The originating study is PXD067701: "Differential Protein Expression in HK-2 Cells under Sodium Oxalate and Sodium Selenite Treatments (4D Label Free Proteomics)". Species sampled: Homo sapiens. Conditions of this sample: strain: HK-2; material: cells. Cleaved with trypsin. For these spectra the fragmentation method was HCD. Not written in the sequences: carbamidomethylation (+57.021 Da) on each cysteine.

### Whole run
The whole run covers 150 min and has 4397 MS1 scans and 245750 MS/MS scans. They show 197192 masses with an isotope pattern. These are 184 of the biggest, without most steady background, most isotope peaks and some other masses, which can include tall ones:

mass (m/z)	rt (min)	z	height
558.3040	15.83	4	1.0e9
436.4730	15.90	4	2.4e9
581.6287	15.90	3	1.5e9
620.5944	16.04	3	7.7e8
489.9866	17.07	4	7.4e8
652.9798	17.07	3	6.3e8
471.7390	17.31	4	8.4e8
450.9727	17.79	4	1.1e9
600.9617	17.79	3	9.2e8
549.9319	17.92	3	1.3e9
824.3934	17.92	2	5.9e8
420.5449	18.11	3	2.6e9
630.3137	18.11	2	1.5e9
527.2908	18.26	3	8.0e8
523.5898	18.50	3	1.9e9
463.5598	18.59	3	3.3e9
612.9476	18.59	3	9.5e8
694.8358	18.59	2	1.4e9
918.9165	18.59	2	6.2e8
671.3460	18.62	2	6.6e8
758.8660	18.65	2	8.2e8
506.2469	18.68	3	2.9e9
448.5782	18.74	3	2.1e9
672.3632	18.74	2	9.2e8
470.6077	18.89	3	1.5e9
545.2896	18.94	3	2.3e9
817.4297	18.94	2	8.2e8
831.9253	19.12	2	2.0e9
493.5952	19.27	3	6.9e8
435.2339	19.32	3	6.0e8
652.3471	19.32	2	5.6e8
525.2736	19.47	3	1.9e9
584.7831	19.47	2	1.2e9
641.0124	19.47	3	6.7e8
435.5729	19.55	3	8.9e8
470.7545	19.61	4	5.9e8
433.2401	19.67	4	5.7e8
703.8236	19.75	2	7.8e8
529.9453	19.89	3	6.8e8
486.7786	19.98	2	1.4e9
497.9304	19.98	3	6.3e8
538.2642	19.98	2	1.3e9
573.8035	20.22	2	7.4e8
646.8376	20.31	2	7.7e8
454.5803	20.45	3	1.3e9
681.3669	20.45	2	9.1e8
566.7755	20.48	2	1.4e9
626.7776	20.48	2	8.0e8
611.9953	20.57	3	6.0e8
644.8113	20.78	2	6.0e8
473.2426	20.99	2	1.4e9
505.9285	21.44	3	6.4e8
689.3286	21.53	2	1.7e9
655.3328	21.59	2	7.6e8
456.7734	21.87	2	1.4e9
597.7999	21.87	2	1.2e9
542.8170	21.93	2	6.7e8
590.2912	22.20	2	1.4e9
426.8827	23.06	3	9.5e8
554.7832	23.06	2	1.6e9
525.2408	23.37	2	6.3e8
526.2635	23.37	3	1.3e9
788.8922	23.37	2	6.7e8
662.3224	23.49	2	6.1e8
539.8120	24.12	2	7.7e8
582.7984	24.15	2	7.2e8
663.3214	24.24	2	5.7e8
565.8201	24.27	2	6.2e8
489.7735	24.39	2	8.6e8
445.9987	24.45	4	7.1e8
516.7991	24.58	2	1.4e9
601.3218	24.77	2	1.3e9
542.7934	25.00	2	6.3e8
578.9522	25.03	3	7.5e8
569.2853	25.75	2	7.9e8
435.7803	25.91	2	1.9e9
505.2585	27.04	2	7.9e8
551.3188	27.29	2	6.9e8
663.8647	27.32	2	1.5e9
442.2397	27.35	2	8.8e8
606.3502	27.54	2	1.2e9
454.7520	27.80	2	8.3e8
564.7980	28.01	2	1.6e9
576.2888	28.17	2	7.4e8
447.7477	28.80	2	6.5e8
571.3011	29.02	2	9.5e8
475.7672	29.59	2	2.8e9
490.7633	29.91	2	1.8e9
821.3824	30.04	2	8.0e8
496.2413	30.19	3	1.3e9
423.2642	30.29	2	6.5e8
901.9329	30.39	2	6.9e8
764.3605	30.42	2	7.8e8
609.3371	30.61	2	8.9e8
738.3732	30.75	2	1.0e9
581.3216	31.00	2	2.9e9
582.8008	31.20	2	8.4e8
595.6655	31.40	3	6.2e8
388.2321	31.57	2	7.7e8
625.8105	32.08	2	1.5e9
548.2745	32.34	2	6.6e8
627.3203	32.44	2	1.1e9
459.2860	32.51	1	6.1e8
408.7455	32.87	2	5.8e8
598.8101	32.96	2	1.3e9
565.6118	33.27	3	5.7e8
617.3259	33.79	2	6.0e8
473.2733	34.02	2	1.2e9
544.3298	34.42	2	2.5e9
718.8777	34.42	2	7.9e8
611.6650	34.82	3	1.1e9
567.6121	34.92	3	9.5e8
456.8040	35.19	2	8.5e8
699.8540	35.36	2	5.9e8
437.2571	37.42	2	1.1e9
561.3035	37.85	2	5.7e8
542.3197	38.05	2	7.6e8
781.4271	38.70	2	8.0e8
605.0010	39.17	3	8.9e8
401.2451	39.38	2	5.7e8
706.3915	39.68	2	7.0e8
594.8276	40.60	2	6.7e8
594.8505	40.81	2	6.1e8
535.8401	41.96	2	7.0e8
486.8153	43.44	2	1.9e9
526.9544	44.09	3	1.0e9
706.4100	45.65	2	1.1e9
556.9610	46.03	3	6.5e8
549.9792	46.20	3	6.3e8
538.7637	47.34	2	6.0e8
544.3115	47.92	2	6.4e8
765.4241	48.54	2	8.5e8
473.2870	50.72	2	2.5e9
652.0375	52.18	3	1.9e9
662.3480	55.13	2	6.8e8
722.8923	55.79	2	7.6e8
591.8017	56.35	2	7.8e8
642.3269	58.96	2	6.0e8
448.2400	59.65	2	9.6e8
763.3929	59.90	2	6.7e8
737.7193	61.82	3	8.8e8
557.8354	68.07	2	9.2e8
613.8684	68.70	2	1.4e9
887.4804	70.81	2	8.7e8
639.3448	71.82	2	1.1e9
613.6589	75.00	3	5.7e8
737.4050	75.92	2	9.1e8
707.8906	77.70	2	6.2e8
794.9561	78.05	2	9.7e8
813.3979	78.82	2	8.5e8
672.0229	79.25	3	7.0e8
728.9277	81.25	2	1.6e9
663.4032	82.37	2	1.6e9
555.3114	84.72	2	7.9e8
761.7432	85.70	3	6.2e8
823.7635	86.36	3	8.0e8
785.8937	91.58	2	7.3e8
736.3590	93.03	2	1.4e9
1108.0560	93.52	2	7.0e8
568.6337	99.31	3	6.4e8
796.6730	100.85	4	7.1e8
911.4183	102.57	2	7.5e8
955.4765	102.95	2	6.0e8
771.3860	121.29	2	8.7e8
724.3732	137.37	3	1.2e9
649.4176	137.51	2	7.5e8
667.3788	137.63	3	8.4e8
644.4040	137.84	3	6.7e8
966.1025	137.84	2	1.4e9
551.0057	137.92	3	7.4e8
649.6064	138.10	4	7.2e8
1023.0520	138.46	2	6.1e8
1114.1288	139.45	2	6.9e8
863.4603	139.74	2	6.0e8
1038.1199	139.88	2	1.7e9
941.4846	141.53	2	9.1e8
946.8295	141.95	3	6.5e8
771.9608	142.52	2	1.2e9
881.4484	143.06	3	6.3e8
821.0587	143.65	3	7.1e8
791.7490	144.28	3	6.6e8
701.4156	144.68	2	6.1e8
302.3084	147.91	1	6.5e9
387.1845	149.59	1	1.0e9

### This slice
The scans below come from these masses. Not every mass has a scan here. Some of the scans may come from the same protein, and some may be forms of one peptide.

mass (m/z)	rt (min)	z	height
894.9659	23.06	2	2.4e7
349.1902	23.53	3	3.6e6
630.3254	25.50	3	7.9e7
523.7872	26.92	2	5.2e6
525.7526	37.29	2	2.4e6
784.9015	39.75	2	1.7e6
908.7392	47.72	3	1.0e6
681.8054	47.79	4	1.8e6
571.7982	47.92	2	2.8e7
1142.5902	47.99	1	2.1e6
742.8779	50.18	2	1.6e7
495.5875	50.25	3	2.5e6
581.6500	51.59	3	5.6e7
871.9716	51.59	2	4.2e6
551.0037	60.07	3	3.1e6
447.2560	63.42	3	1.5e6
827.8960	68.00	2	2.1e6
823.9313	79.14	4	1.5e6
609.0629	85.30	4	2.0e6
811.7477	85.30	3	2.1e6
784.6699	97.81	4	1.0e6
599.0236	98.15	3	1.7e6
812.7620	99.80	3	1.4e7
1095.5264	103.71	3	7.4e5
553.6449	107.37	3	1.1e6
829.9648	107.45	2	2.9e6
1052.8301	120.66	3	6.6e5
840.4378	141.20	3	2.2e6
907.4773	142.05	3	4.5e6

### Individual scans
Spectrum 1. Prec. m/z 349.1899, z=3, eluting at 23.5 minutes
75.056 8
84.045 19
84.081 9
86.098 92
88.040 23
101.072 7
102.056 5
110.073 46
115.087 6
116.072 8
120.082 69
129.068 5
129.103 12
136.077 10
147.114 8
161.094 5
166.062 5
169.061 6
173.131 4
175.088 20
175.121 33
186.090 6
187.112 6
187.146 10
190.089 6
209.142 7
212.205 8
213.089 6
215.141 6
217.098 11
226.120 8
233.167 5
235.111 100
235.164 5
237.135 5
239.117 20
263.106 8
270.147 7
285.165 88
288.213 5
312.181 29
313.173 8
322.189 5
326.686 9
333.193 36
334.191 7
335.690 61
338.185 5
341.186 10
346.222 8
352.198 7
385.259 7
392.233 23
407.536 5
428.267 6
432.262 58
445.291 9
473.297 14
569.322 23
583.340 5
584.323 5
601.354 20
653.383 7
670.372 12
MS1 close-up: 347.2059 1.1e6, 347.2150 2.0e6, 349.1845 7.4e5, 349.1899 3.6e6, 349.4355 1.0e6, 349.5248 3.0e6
Proposed sequence: DFLTHVSAR
Confidence: almost certain
Other contenders: n/a
Identified fragments: 86.098 -> imm(L/I), 88.040 -> a1, 110.073 -> imm(H), 120.082 -> imm(F), 175.121 -> y1, 187.112 -> internal VS, 187.146 -> internal LT-CO, 215.141 -> internal LT, 235.111 -> a2, 239.117 -> internal TH, 263.106 -> b2, 285.165 -> y5^2, 326.686 -> y6-H2O^2, 333.193 -> y3, 335.690 -> y6^2, 338.185 -> internal THV, 392.233 -> y7^2, 432.262 -> y4, 569.322 -> y5, 670.372 -> y6

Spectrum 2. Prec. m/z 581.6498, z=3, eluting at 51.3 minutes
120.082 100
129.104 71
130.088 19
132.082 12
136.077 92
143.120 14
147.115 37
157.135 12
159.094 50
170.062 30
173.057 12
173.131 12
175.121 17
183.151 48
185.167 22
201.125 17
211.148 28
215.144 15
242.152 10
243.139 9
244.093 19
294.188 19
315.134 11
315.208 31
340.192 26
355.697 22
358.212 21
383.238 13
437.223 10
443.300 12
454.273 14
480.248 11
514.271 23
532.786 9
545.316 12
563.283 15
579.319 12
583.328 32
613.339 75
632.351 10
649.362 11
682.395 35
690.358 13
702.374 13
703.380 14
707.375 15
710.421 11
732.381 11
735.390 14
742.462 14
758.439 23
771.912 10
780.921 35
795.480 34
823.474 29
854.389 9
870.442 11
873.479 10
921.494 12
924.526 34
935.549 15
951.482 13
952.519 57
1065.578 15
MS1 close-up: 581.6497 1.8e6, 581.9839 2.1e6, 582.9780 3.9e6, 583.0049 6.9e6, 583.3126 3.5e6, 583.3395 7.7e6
Proposed sequence: GIKPSINYYQVADFK
Confidence: highly likely
Other contenders: n/a
Identified fragments: 120.082 -> imm(F), 129.104 -> y1-H2O, 130.088 -> y1-NH3, 136.077 -> imm(Y), 143.120 -> a2, 147.115 -> y1, 242.152 -> b5^2, 294.188 -> y2, 480.248 -> y4, 579.319 -> y5, 632.351 -> b11^2, 690.358 -> y6-NH3, 707.375 -> y6, 710.421 -> b7, 870.442 -> y7, 873.479 -> b8

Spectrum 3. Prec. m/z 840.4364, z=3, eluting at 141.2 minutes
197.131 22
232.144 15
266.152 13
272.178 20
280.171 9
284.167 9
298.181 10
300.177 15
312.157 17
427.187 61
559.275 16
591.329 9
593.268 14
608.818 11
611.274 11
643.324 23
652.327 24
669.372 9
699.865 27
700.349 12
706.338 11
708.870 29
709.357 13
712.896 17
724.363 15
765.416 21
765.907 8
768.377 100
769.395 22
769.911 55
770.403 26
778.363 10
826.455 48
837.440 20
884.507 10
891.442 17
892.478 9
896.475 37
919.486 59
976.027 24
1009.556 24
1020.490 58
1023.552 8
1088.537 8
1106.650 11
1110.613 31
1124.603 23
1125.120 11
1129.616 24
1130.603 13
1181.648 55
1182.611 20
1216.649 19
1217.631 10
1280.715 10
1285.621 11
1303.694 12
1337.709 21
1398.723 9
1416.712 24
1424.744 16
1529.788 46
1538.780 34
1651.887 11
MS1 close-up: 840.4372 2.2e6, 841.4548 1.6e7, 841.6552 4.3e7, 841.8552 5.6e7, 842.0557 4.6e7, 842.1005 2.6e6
Proposed sequence: TSWLQDCVLSLSPTNDLMVIAR
Confidence: about even
Other contenders: n/a
Identified fragments: 608.818 -> y11^2, 699.865 -> y13-H2O^2, 708.870 -> y13^2, 765.416 -> y14^2, 1129.616 -> y10, 1216.649 -> y11, 1285.621 -> b11-H2O, 1398.723 -> y13-H2O

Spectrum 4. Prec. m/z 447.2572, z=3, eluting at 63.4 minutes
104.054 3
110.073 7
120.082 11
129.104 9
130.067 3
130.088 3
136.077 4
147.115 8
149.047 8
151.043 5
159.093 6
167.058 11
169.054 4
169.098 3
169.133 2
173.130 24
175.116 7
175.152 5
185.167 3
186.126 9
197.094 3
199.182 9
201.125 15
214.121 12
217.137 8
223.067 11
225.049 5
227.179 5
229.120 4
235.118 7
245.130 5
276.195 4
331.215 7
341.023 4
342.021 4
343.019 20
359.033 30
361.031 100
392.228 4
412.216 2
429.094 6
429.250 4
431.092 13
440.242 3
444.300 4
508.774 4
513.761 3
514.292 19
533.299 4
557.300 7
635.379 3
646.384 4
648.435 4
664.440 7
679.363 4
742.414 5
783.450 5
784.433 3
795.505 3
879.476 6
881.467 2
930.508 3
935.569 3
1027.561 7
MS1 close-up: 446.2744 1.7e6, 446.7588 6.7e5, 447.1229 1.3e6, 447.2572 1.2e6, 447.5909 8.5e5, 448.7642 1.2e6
Proposed sequence: VNVPFHLALSDK
Confidence: almost certain
Other contenders: n/a
Identified fragments: 110.073 -> imm(H), 120.082 -> imm(F), 129.104 -> y1-H2O, 130.088 -> y1-NH3, 147.115 -> y1, 186.126 -> a2, 197.094 -> b2-NH3, 214.121 -> b2, 392.228 -> y7^2, 514.292 -> y9^2, 533.299 -> y5, 557.300 -> b5, 646.384 -> y6, 783.450 -> y7, 930.508 -> y8, 1027.561 -> y9

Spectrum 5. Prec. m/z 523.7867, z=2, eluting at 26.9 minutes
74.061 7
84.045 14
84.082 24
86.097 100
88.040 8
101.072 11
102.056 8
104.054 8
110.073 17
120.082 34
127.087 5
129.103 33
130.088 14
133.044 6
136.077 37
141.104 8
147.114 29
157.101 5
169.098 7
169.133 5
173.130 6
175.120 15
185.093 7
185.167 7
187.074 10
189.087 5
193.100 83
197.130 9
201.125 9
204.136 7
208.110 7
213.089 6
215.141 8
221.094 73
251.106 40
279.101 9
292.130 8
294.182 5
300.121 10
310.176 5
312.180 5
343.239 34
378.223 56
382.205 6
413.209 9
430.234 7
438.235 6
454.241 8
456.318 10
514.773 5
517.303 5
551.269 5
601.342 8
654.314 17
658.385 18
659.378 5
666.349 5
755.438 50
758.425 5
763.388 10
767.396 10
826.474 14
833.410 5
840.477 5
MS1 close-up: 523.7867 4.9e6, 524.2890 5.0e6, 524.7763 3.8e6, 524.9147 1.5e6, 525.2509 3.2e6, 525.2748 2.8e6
Proposed sequence: GYAPSDLPVK
Confidence: almost certain
Other contenders: n/a
Identified fragments: 84.082 -> imm(K-NH3), 86.097 -> imm(L/I), 88.040 -> imm(D), 129.103 -> y1-H2O, 130.088 -> y1-NH3, 136.077 -> imm(Y), 141.104 -> internal AP-CO, 147.114 -> y1, 157.101 -> internal PS-CO, 169.098 -> internal AP, 185.093 -> internal PS, 193.100 -> a2, 197.130 -> internal PV, 221.094 -> b2, 292.130 -> b3, 300.121 -> internal PSD, 343.239 -> y3, 378.223 -> y7^2, 413.209 -> internal PSDL, 456.318 -> y4, 514.773 -> parent-H2O^2, 658.385 -> y6, 755.438 -> y7, 826.474 -> y8

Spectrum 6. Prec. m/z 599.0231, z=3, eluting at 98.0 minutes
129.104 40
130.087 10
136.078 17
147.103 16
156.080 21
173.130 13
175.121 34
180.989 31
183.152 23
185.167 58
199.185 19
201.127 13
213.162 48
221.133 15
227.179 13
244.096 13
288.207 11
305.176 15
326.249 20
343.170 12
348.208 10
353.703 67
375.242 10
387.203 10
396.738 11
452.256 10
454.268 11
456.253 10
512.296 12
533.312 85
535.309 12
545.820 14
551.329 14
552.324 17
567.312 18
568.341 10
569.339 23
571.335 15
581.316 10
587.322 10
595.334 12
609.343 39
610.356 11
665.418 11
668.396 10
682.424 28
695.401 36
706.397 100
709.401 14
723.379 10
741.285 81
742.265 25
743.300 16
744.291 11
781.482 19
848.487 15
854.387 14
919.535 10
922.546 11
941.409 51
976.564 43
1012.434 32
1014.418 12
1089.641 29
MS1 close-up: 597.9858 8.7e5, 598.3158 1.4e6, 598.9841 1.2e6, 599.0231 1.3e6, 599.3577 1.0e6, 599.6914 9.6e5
Proposed sequence: KPPMLQPLALPPGLSVH
Confidence: highly likely
Other contenders: n/a
Identified fragments: 156.080 -> y1, 305.176 -> y6^2, 348.208 -> b6^2, 353.703 -> y7^2, 452.256 -> internal PPGLS, 512.296 -> y5, 551.329 -> internal PPGLSV, 609.343 -> y6, 695.401 -> b6, 706.397 -> y7

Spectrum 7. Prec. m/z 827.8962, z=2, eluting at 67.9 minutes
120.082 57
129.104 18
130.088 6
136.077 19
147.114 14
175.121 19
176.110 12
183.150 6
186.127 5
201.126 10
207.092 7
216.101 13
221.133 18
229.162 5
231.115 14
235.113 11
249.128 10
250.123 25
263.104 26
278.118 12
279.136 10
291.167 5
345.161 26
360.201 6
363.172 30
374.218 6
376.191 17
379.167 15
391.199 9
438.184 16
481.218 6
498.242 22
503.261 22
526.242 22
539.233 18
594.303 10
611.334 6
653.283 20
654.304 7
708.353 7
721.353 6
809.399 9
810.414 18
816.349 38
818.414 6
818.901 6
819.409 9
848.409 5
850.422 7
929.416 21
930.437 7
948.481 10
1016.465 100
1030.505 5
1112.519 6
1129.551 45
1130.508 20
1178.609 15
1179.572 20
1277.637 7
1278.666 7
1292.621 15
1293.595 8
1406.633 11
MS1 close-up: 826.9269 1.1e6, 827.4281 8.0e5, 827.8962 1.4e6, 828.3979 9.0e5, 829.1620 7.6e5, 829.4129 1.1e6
Proposed sequence: FTNYISLYNTCMK
Confidence: almost certain
Other contenders: n/a
Identified fragments: 120.082 -> imm(F), 129.104 -> y1-H2O, 130.088 -> y1-NH3, 136.077 -> imm(Y), 147.114 -> y1, 201.126 -> internal IS, 216.101 -> internal TN, 221.133 -> a2, 231.115 -> b2-H2O, 249.128 -> b2, 250.123 -> internal NY-CO, 278.118 -> internal NY, 345.161 -> b3-H2O, 363.172 -> b3, 379.167 -> internal TNY, 391.199 -> internal NYI, 438.184 -> y3, 498.242 -> a4, 526.242 -> b4, 539.233 -> y4, 653.283 -> y5, 708.353 -> b6-H2O, 816.349 -> y6, 818.901 -> parent-H2O^2, 819.409 -> parent-H2O^2 isotope, 929.416 -> y7, 1016.465 -> y8, 1112.519 -> y9-NH3, 1129.551 -> y9, 1292.621 -> y10, 1406.633 -> y11

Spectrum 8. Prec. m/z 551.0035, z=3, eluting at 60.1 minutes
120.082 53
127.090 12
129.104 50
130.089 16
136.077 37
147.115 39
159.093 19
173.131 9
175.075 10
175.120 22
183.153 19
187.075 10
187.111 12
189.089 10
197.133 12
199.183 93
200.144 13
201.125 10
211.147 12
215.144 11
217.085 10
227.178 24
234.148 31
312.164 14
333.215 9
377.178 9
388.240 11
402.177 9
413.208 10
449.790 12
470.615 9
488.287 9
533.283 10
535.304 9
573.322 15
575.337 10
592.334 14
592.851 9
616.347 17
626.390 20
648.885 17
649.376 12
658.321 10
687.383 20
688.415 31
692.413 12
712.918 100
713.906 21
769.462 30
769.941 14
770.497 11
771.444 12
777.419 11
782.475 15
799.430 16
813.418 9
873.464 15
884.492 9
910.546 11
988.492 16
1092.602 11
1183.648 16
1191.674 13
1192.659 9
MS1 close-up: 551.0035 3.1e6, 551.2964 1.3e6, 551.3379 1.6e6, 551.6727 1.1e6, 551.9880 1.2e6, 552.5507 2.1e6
Proposed sequence: LLGALCLQRPPVVSK
Confidence: almost certain
Other contenders: n/a
Identified fragments: 129.104 -> y1-H2O, 130.089 -> y1-NH3, 147.115 -> y1, 199.183 -> a2, 227.178 -> b2, 234.148 -> y2, 333.215 -> y3, 592.334 -> y10^2, 626.390 -> y6, 648.885 -> y11^2, 712.918 -> y13^2, 769.462 -> y14^2, 782.475 -> y7, 910.546 -> y8, 1183.648 -> y10

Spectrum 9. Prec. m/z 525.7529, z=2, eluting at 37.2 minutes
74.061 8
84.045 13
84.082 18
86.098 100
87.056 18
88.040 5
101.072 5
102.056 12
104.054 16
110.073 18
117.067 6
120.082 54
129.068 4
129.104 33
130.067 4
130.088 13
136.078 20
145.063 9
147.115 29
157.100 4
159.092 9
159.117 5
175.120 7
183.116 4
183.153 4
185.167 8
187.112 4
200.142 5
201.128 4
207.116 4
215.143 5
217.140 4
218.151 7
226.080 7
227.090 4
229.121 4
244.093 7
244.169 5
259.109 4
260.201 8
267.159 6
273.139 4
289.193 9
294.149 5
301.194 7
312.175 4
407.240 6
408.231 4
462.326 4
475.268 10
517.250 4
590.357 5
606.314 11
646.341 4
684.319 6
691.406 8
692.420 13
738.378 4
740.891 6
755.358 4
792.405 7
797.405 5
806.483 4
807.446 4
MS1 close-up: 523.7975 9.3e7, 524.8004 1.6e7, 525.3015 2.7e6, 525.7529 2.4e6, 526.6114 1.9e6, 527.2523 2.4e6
Proposed sequence: SGNWMWAAK
Confidence: almost certain
Other contenders: n/a
Identified fragments: 84.082 -> imm(K-NH3), 87.056 -> imm(N), 104.054 -> imm(M), 117.067 -> a2, 129.104 -> y1-H2O, 130.088 -> y1-NH3, 145.063 -> b2, 147.115 -> y1, 159.092 -> imm(W), 200.142 -> y2-H2O, 201.128 -> y2-NH3, 218.151 -> y2, 259.109 -> b3, 289.193 -> y3, 475.268 -> y4, 606.314 -> y5, 792.405 -> y6

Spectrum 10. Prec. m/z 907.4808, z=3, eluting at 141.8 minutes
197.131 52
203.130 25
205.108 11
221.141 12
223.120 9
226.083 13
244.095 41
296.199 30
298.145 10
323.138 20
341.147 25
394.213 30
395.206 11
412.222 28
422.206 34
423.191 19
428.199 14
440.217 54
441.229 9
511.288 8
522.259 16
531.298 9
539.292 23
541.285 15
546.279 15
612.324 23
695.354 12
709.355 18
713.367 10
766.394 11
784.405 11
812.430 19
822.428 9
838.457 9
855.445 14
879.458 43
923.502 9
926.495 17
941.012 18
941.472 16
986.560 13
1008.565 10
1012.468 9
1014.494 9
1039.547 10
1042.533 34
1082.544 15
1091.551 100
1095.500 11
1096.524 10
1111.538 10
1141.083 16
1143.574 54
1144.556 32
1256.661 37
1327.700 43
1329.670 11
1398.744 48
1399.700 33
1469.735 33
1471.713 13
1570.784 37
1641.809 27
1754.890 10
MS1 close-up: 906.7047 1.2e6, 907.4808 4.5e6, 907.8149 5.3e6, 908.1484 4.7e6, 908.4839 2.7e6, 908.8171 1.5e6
Proposed sequence: ENPVVPIGCLATAAALTYGLYSFHR
Confidence: almost certain
Other contenders: n/a
Identified fragments: 197.131 -> internal PV, 226.083 -> b2-H2O, 244.095 -> b2, 296.199 -> internal PVV, 323.138 -> b3-H2O, 341.147 -> b3, 412.222 -> a4, 422.206 -> b4-H2O, 423.191 -> b4-NH3, 428.199 -> internal PIGC, 440.217 -> b4, 511.288 -> a5, 522.259 -> b5-NH3, 539.292 -> b5, 541.285 -> internal PIGCL, 546.279 -> y4, 612.324 -> internal PIGCLA, 709.355 -> y5, 812.430 -> y15-H2O^2, 822.428 -> y6, 879.458 -> y7, 1042.533 -> y8, 1082.544 -> y20-H2O^2, 1091.551 -> y20^2, 1141.083 -> y21^2, 1143.574 -> y9, 1256.661 -> y10, 1327.700 -> y11, 1398.744 -> y12, 1469.735 -> y13, 1570.784 -> y14, 1641.809 -> y15, 1754.890 -> y16

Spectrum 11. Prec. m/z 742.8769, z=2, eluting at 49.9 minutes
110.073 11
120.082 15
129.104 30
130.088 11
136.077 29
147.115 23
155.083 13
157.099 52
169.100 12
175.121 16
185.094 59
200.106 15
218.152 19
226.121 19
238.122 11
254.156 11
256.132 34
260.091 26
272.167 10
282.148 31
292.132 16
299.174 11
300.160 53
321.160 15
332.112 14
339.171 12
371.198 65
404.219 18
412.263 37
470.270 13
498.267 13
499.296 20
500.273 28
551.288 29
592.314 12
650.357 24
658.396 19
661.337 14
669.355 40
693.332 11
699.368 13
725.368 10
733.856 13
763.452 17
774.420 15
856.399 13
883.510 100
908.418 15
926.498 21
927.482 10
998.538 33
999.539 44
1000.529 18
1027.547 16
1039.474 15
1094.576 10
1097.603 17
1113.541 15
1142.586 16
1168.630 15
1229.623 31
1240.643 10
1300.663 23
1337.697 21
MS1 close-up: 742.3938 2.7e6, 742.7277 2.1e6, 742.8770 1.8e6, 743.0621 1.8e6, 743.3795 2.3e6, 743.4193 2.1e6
Proposed sequence: SPASDTYIVFGEAK
Confidence: almost certain
Other contenders: n/a
Identified fragments: 120.082 -> imm(F), 129.104 -> y1-H2O, 130.088 -> y1-NH3, 136.077 -> imm(Y), 147.115 -> y1, 157.099 -> a2, 185.094 -> b2, 218.152 -> y2, 238.122 -> b3-H2O, 256.132 -> b3, 404.219 -> y4, 551.288 -> y5, 650.357 -> y6, 763.452 -> y7, 926.498 -> y8, 1027.547 -> y9, 1142.586 -> y10, 1229.623 -> y11, 1300.663 -> y12
Probably co-isolated: AQQGLYQVPGPSPQFQSPPAK, 3+, precursor 742.39. Ions: 200.106 -> b2, 412.263 -> y4, 499.296 -> y5, 661.337 -> b6, 774.420 -> y7, 999.539 -> y9, 1240.643 -> y12, 1337.697 -> y13

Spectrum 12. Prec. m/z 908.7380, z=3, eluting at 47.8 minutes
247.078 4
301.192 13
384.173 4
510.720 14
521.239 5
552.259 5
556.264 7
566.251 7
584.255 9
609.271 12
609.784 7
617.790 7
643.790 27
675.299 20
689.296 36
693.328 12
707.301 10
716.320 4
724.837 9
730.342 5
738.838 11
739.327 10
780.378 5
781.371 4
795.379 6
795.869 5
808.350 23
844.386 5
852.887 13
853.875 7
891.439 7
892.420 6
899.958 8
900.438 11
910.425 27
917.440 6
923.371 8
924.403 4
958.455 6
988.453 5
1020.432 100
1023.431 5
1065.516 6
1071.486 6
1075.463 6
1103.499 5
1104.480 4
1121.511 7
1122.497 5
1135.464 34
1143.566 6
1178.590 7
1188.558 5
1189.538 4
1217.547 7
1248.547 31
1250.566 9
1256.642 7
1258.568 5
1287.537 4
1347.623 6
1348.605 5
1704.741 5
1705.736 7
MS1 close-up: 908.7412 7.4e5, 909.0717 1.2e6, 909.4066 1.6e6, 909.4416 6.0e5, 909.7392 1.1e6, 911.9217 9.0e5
Proposed sequence: MDLSHPVHADNCVLDPDTGECWR
Confidence: almost certain
Other contenders: n/a
Identified fragments: 247.078 -> b2, 510.720 -> y8^2, 521.239 -> y3, 552.259 -> b10^2, 556.264 -> a5, 566.251 -> b5-H2O, 584.255 -> b5, 609.271 -> b11^2, 689.296 -> b12^2, 707.301 -> y5, 738.838 -> b13^2, 780.378 -> b7, 795.379 -> b14^2, 808.350 -> y6, 844.386 -> b15-NH3^2, 852.887 -> b15^2, 892.420 -> b16-H2O^2, 917.440 -> b8, 923.371 -> y7, 1020.432 -> y8, 1103.499 -> b10, 1135.464 -> y9, 1217.547 -> b11, 1248.547 -> y10, 1347.623 -> y11, 1704.741 -> b15, 1705.736 -> b15 isotope

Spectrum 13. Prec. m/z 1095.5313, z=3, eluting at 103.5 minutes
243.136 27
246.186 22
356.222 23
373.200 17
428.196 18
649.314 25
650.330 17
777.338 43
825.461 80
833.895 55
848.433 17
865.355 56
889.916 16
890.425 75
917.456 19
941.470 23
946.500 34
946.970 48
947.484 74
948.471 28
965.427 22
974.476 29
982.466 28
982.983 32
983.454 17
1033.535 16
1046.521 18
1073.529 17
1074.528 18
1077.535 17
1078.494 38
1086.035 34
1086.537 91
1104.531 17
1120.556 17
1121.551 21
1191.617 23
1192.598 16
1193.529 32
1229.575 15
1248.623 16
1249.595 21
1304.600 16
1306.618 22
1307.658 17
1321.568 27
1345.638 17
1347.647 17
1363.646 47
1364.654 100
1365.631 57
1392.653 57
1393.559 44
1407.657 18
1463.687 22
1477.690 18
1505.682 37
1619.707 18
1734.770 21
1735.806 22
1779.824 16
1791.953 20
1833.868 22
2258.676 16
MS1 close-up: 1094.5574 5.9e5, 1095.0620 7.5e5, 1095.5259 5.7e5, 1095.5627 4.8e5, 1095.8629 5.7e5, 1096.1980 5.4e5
Proposed sequence: KKADLHDEEDEQDILLAQDLEDMWEQK
Confidence: highly likely
Other contenders: n/a
Identified fragments: 777.338 -> b13^2, 833.895 -> b14^2, 890.425 -> b15^2, 946.970 -> b16^2, 982.466 -> b17^2, 1046.521 -> b18^2, 1078.494 -> y8, 1193.529 -> y9, 1321.568 -> y10, 1505.682 -> y12, 1779.824 -> b15

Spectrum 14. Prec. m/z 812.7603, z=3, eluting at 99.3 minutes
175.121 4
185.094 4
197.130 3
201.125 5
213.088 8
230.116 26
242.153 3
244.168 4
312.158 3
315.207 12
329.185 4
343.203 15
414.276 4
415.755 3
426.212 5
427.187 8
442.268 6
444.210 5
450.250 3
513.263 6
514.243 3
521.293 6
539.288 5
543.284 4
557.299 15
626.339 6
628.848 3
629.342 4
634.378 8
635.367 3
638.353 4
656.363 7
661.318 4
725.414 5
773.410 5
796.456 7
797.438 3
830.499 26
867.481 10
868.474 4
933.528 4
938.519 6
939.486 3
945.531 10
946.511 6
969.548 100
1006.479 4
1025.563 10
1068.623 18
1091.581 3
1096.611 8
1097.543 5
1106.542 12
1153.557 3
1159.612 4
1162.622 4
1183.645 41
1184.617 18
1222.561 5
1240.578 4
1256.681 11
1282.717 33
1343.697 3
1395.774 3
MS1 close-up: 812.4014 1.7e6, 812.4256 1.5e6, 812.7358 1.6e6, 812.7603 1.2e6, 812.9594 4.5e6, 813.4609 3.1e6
Proposed sequence: none found
Several fragments fit a peptide of similar m/z: KNFESLSEAFSVASAAAVLSHNR, 3+, precursor 812.43. Ions: 175.121 -> y1, 626.339 -> y5, 867.481 -> y8, 938.519 -> y9, 1006.479 -> b9, 1153.557 -> b10, 1240.578 -> b11

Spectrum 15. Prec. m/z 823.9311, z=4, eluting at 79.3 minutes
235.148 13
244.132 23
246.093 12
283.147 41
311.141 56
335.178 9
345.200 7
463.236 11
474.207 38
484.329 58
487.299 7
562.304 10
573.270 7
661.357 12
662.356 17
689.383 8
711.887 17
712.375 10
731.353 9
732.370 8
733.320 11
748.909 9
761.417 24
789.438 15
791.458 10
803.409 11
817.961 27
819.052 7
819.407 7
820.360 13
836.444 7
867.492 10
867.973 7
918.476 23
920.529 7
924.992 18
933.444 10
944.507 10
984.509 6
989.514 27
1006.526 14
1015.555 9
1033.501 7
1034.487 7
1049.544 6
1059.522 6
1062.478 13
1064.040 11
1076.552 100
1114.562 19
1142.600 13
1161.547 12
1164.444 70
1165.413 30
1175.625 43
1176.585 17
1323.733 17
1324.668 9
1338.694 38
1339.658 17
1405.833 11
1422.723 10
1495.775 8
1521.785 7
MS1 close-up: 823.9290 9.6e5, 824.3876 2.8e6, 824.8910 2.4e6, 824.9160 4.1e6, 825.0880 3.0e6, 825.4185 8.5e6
Proposed sequence: RPHNAIFVNFEDEEVPKQPLEAAAQTWR
Confidence: highly likely
Other contenders: n/a
Identified fragments: 244.132 -> b4-H2O^2, 345.200 -> b6^2, 573.270 -> y4-NH3, 689.383 -> b6, 732.370 -> y6, 789.438 -> y14-NH3^2, 803.409 -> y7, 819.407 -> parent-H2O^4, 836.444 -> b7, 918.476 -> y16-NH3^2, 984.509 -> y17^2, 1049.544 -> b9, 1142.600 -> y10, 1495.775 -> y13

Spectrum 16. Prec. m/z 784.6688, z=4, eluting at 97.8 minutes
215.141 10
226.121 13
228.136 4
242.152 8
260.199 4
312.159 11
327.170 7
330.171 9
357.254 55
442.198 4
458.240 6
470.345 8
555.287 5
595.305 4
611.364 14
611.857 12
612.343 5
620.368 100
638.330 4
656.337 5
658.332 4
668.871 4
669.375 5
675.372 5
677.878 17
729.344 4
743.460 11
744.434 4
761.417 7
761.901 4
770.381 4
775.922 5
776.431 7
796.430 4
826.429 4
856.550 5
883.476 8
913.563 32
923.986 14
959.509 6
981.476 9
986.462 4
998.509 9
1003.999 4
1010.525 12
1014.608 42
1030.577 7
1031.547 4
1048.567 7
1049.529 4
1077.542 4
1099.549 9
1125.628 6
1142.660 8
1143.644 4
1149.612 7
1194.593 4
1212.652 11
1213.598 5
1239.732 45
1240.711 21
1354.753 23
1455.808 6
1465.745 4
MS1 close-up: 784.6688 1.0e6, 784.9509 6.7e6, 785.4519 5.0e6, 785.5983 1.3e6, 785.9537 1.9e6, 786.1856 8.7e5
Proposed sequence: APGSLVISAYAVCPDITATVTPDLKHPEGR
Confidence: highly likely
Other contenders: n/a
Identified fragments: 226.121 -> b3, 312.159 -> internal DIT-H2O, 330.171 -> internal DIT, 458.240 -> y4, 595.305 -> y5, 620.368 -> b7-H2O, 675.372 -> y12^2, 761.417 -> y14^2, 923.986 -> y17^2, 959.509 -> b10, 1003.999 -> y18^2, 1030.577 -> b11, 1031.547 -> y9-NH3, 1048.567 -> y9, 1149.612 -> y10

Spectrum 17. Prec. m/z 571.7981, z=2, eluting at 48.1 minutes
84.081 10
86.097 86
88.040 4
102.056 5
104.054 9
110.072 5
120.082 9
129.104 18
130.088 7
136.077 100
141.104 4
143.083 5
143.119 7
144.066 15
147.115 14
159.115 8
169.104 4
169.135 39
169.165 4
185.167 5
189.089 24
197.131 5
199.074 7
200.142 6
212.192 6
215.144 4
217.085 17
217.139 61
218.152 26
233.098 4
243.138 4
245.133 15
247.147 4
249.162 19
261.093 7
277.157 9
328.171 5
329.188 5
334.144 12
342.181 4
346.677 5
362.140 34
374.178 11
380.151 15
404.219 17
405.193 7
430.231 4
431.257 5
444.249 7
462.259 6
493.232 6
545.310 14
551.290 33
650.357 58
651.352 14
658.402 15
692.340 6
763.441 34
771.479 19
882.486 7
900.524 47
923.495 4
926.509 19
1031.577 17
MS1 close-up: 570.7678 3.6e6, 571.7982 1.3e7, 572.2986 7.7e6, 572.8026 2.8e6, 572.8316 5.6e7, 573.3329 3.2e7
Against scan 11, the neutral mass is about 342.16 Da lighter. Shared peaks include that scan's y1, y2, y4, y5, y6, y7 and y8.
Proposed sequence: DTYIVFGEAK
Confidence: almost certain
Other contenders: n/a
Identified fragments: 84.081 -> imm(K-NH3), 86.097 -> imm(L/I), 88.040 -> a1, 102.056 -> imm(E), 120.082 -> imm(F), 129.104 -> y1-H2O, 130.088 -> y1-NH3, 136.077 -> imm(Y), 147.115 -> y1, 189.089 -> a2, 199.074 -> b2-H2O, 200.142 -> y2-H2O, 217.085 -> b2, 218.152 -> y2, 247.147 -> internal VF, 249.162 -> internal YI-CO, 277.157 -> internal YI, 329.188 -> y3-H2O, 334.144 -> internal FGE, 362.140 -> b3-H2O, 380.151 -> b3, 404.219 -> y4, 493.232 -> b4, 551.290 -> y5, 650.357 -> y6, 763.441 -> y7, 926.509 -> y8

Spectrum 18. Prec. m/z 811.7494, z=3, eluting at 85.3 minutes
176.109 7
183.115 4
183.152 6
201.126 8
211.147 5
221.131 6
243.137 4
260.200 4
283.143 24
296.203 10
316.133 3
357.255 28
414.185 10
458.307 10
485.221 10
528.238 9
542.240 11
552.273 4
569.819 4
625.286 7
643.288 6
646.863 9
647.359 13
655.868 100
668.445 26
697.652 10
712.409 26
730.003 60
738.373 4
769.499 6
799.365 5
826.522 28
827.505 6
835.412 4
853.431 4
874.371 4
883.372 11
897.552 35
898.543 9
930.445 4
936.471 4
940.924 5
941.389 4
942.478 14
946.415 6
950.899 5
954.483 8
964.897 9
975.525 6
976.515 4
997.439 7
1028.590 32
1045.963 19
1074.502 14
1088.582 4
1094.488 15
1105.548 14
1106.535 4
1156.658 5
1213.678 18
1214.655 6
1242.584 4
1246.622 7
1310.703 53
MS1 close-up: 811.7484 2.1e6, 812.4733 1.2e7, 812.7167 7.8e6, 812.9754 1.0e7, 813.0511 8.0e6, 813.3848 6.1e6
Proposed sequence: EWIKPIMFSGGIGSMEADHISK
Confidence: about even
Other contenders: n/a
Identified fragments: 316.133 -> b2, 930.445 -> y8, 1074.502 -> y10, 1246.622 -> b11

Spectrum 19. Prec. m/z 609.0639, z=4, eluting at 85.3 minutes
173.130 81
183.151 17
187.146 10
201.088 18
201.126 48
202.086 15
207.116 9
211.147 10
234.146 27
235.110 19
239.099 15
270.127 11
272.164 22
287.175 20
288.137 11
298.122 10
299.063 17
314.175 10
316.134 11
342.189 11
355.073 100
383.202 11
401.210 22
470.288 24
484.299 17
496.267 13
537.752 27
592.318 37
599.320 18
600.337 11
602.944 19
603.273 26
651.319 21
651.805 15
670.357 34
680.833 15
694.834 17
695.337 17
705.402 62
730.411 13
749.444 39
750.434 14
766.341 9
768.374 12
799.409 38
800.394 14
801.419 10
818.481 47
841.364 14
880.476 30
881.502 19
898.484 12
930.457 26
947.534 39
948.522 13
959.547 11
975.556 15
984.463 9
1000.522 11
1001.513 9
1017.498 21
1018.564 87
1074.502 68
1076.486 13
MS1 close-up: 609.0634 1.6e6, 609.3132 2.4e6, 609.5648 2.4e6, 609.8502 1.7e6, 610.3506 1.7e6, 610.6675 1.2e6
Proposed sequence: EWIKPIMFSGGIGSMEADHISK
Confidence: highly likely
Other contenders: n/a
Identified fragments: 202.086 -> internal SGG, 234.146 -> y2, 288.137 -> a2, 298.122 -> b2-H2O, 316.134 -> b2, 342.189 -> internal PIM, 470.288 -> internal KPIM, 484.299 -> y4, 537.752 -> y10^2, 599.320 -> y5, 651.319 -> y13^2, 670.357 -> y6, 694.834 -> y14^2, 695.337 -> y14^2 isotope, 749.444 -> b6-H2O, 750.434 -> b6-NH3, 768.374 -> y15^2, 799.409 -> y7, 880.476 -> b7-H2O, 898.484 -> b7, 930.457 -> y8, 1074.502 -> y10

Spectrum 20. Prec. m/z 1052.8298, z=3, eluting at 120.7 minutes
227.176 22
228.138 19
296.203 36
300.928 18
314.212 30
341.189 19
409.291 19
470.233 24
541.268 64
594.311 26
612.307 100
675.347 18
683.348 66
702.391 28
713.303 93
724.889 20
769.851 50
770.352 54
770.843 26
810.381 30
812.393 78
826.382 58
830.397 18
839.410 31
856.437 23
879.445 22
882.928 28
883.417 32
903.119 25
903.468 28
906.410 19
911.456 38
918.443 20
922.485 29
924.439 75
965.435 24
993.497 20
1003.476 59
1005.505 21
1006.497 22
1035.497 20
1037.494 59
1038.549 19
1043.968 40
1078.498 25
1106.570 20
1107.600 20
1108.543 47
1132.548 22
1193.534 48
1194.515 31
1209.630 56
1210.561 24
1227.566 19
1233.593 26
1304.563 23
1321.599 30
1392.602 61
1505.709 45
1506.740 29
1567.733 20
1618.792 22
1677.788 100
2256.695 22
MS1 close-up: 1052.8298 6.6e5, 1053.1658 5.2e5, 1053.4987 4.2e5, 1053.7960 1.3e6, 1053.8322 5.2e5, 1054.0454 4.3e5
Compared with scan 13, the neutral mass is about 128.10 Da lighter. Shared peaks include scan 13's y8, y9 and y12. Moved by the same mass, divided by the ion's charge: scan 13's b14^2 to 769.851 (b13^2 here), b15^2 to 826.382 (b14^2 here), b16^2 to 882.928 (b15^2 here).
Proposed sequence: KADLHDEEDEQDILLAQDLEDMWEQK
Confidence: highly likely
Other contenders: n/a
Identified fragments: 713.303 -> b12^2, 769.851 -> b13^2, 770.352 -> b13^2 isotope, 826.382 -> b14^2, 882.928 -> b15^2, 918.443 -> b16^2, 1078.498 -> y8, 1193.534 -> y9, 1304.563 -> y10-NH3, 1321.599 -> y10, 1505.709 -> y12, 1618.792 -> y13

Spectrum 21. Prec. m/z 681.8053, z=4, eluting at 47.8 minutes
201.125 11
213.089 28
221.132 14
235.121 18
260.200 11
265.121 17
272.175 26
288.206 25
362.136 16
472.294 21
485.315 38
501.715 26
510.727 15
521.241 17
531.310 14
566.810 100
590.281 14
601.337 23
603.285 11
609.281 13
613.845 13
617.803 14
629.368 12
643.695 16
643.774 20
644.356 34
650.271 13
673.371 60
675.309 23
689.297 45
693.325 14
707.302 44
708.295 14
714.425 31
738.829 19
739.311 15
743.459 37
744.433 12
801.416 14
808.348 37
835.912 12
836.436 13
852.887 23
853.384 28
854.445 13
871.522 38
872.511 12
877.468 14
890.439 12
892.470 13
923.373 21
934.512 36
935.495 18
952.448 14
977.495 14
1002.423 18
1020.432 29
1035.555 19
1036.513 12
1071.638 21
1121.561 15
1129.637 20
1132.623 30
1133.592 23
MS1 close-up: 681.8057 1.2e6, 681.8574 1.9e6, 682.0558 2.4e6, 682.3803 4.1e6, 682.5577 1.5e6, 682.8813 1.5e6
The same neutral mass as scan 12, at another charge and at about the same time. Shared peaks include that scan's b13^2, b15^2, y3, y5, y6, y7, y8 and y8^2.
Proposed sequence: MDLSHPVHADNCVLDPDTGECWR
Confidence: highly likely
Other contenders: n/a
Identified fragments: 501.715 -> y8-H2O^2, 510.727 -> y8^2, 521.241 -> y3, 609.281 -> b11^2, 650.271 -> y4, 689.297 -> b12^2, 707.302 -> y5, 738.829 -> b13^2, 808.348 -> y6, 852.887 -> b15^2, 853.384 -> b15^2 isotope, 923.373 -> y7, 1002.423 -> y8-H2O, 1020.432 -> y8

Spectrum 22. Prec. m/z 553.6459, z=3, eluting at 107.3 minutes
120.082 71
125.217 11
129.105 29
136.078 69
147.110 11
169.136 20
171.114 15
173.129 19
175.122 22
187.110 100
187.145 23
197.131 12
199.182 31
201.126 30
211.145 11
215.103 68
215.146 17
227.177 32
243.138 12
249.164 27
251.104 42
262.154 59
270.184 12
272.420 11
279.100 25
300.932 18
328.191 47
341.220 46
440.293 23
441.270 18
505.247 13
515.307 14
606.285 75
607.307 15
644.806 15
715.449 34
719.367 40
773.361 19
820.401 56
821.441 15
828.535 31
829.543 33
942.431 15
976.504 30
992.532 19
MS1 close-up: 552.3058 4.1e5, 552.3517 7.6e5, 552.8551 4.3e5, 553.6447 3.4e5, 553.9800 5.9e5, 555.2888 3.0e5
Proposed sequence: DVLLLEGVTLTQDSR
Confidence: almost certain
Other contenders: n/a
Identified fragments: 187.110 -> a2, 215.103 -> b2, 262.154 -> y2, 328.191 -> b3, 441.270 -> b4, 505.247 -> y4, 606.285 -> y5, 719.367 -> y6, 820.401 -> y7, 976.504 -> y9

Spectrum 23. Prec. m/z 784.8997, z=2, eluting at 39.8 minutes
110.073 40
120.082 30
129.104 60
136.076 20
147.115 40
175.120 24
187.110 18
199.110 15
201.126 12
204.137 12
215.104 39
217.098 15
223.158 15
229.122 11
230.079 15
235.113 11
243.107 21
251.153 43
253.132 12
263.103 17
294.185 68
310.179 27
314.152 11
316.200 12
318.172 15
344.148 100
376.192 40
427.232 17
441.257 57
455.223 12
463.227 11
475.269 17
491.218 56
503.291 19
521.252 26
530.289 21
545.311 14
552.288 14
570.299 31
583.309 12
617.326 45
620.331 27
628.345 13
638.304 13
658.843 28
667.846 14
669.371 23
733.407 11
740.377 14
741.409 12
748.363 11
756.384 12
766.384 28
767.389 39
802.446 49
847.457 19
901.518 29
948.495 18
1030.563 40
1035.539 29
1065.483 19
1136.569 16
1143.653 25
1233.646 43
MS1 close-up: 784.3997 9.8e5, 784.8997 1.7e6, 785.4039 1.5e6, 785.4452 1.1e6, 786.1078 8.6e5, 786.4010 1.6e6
Proposed sequence: FSTPTSTNIVSVCR
Confidence: almost certain
Other contenders: n/a
Identified fragments: 120.082 -> imm(F), 175.120 -> y1, 217.098 -> b2-H2O, 235.113 -> b2, 521.252 -> y4, 617.326 -> y11^2, 620.331 -> y5, 658.843 -> y12-H2O^2, 667.846 -> y12^2, 733.407 -> y6, 847.457 -> y7, 948.495 -> y8, 1035.539 -> y9, 1136.569 -> y10, 1233.646 -> y11

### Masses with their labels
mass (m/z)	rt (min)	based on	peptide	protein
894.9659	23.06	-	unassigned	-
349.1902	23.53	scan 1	DFLTHVSAR	PFAS
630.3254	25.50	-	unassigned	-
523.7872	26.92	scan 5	GYAPSDLPVK	GTF3C5
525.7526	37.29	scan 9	SGNWMWAAK	PFAS
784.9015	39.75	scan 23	FSTPTSTNIVSVCR	PFAS
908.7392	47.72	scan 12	MDLSHPVHADNCVLDPDTGECWR	P3H3
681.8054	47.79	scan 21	MDLSHPVHADNCVLDPDTGECWR	P3H3
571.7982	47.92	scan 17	DTYIVFGEAK	NACA
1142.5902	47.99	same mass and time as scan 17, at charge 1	DTYIVFGEAK	NACA
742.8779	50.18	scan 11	SPASDTYIVFGEAK	NACA
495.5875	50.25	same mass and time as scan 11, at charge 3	SPASDTYIVFGEAK	NACA
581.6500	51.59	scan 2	GIKPSINYYQVADFK	RNASET2
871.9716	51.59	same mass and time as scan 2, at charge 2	GIKPSINYYQVADFK	RNASET2
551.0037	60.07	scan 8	LLGALCLQRPPVVSK	MRPL46
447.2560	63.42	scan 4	VNVPFHLALSDK	RAB3GAP2
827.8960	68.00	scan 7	FTNYISLYNTCMK	KDELR1
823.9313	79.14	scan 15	RPHNAIFVNFEDEEVPKQPLEAAAQTWR	GTF3C5
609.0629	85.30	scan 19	EWIKPIMFSGGIGSMEADHISK	PFAS
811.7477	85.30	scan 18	EWIKPIMFSGGIGSMEADHISK (uncertain)	PFAS, if the peptide is right
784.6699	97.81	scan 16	APGSLVISAYAVCPDITATVTPDLKHPEGR	PFAS
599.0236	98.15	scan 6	KPPMLQPLALPPGLSVH	PFAS
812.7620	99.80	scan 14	unassigned	-
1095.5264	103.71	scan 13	KKADLHDEEDEQDILLAQDLEDMWEQK	MRPL46
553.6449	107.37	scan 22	DVLLLEGVTLTQDSR	P3H3
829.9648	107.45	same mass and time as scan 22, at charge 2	DVLLLEGVTLTQDSR	P3H3
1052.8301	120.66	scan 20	KADLHDEEDEQDILLAQDLEDMWEQK	MRPL46
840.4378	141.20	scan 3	TSWLQDCVLSLSPTNDLMVIAR (uncertain)	RAB3GAP2, if the peptide is right
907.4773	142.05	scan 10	ENPVVPIGCLATAAALTYGLYSFHR	HIGD2A

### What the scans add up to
- Scans 1, 6, 9, 16, 19 and 23: 6 peptides of Phosphoribosylformylglycinamidine synthase (PFAS, O15067). These scans cover residues 96-109, 419-440, 573-581, 646-662, 765-773 and 819-848 of its 1338 residues. Scan 18 may belong here too.
- Scans 5 and 15: 2 peptides of General transcription factor 3C polypeptide 5 (GTF3C5, Q9Y5Q8). These scans cover residues 212-239 and 330-339 of its 519 residues.
- Scans 8, 13 and 20: 3 peptides of Large ribosomal subunit protein mL46 (MRPL46, Q9H2W6). These scans cover residues 47-61 and 101-127 of its 279 residues.
- Scans 11 and 17: 2 peptides of Nascent polypeptide-associated complex subunit alpha (NACA, Q13765). These scans cover residues 114-127 of its 215 residues.
- Scans 12, 21 and 22: 2 peptides of Prolyl 3-hydroxylase 3 (P3H3, Q8IVL6). These scans cover residues 445-459 and 577-599 of its 736 residues.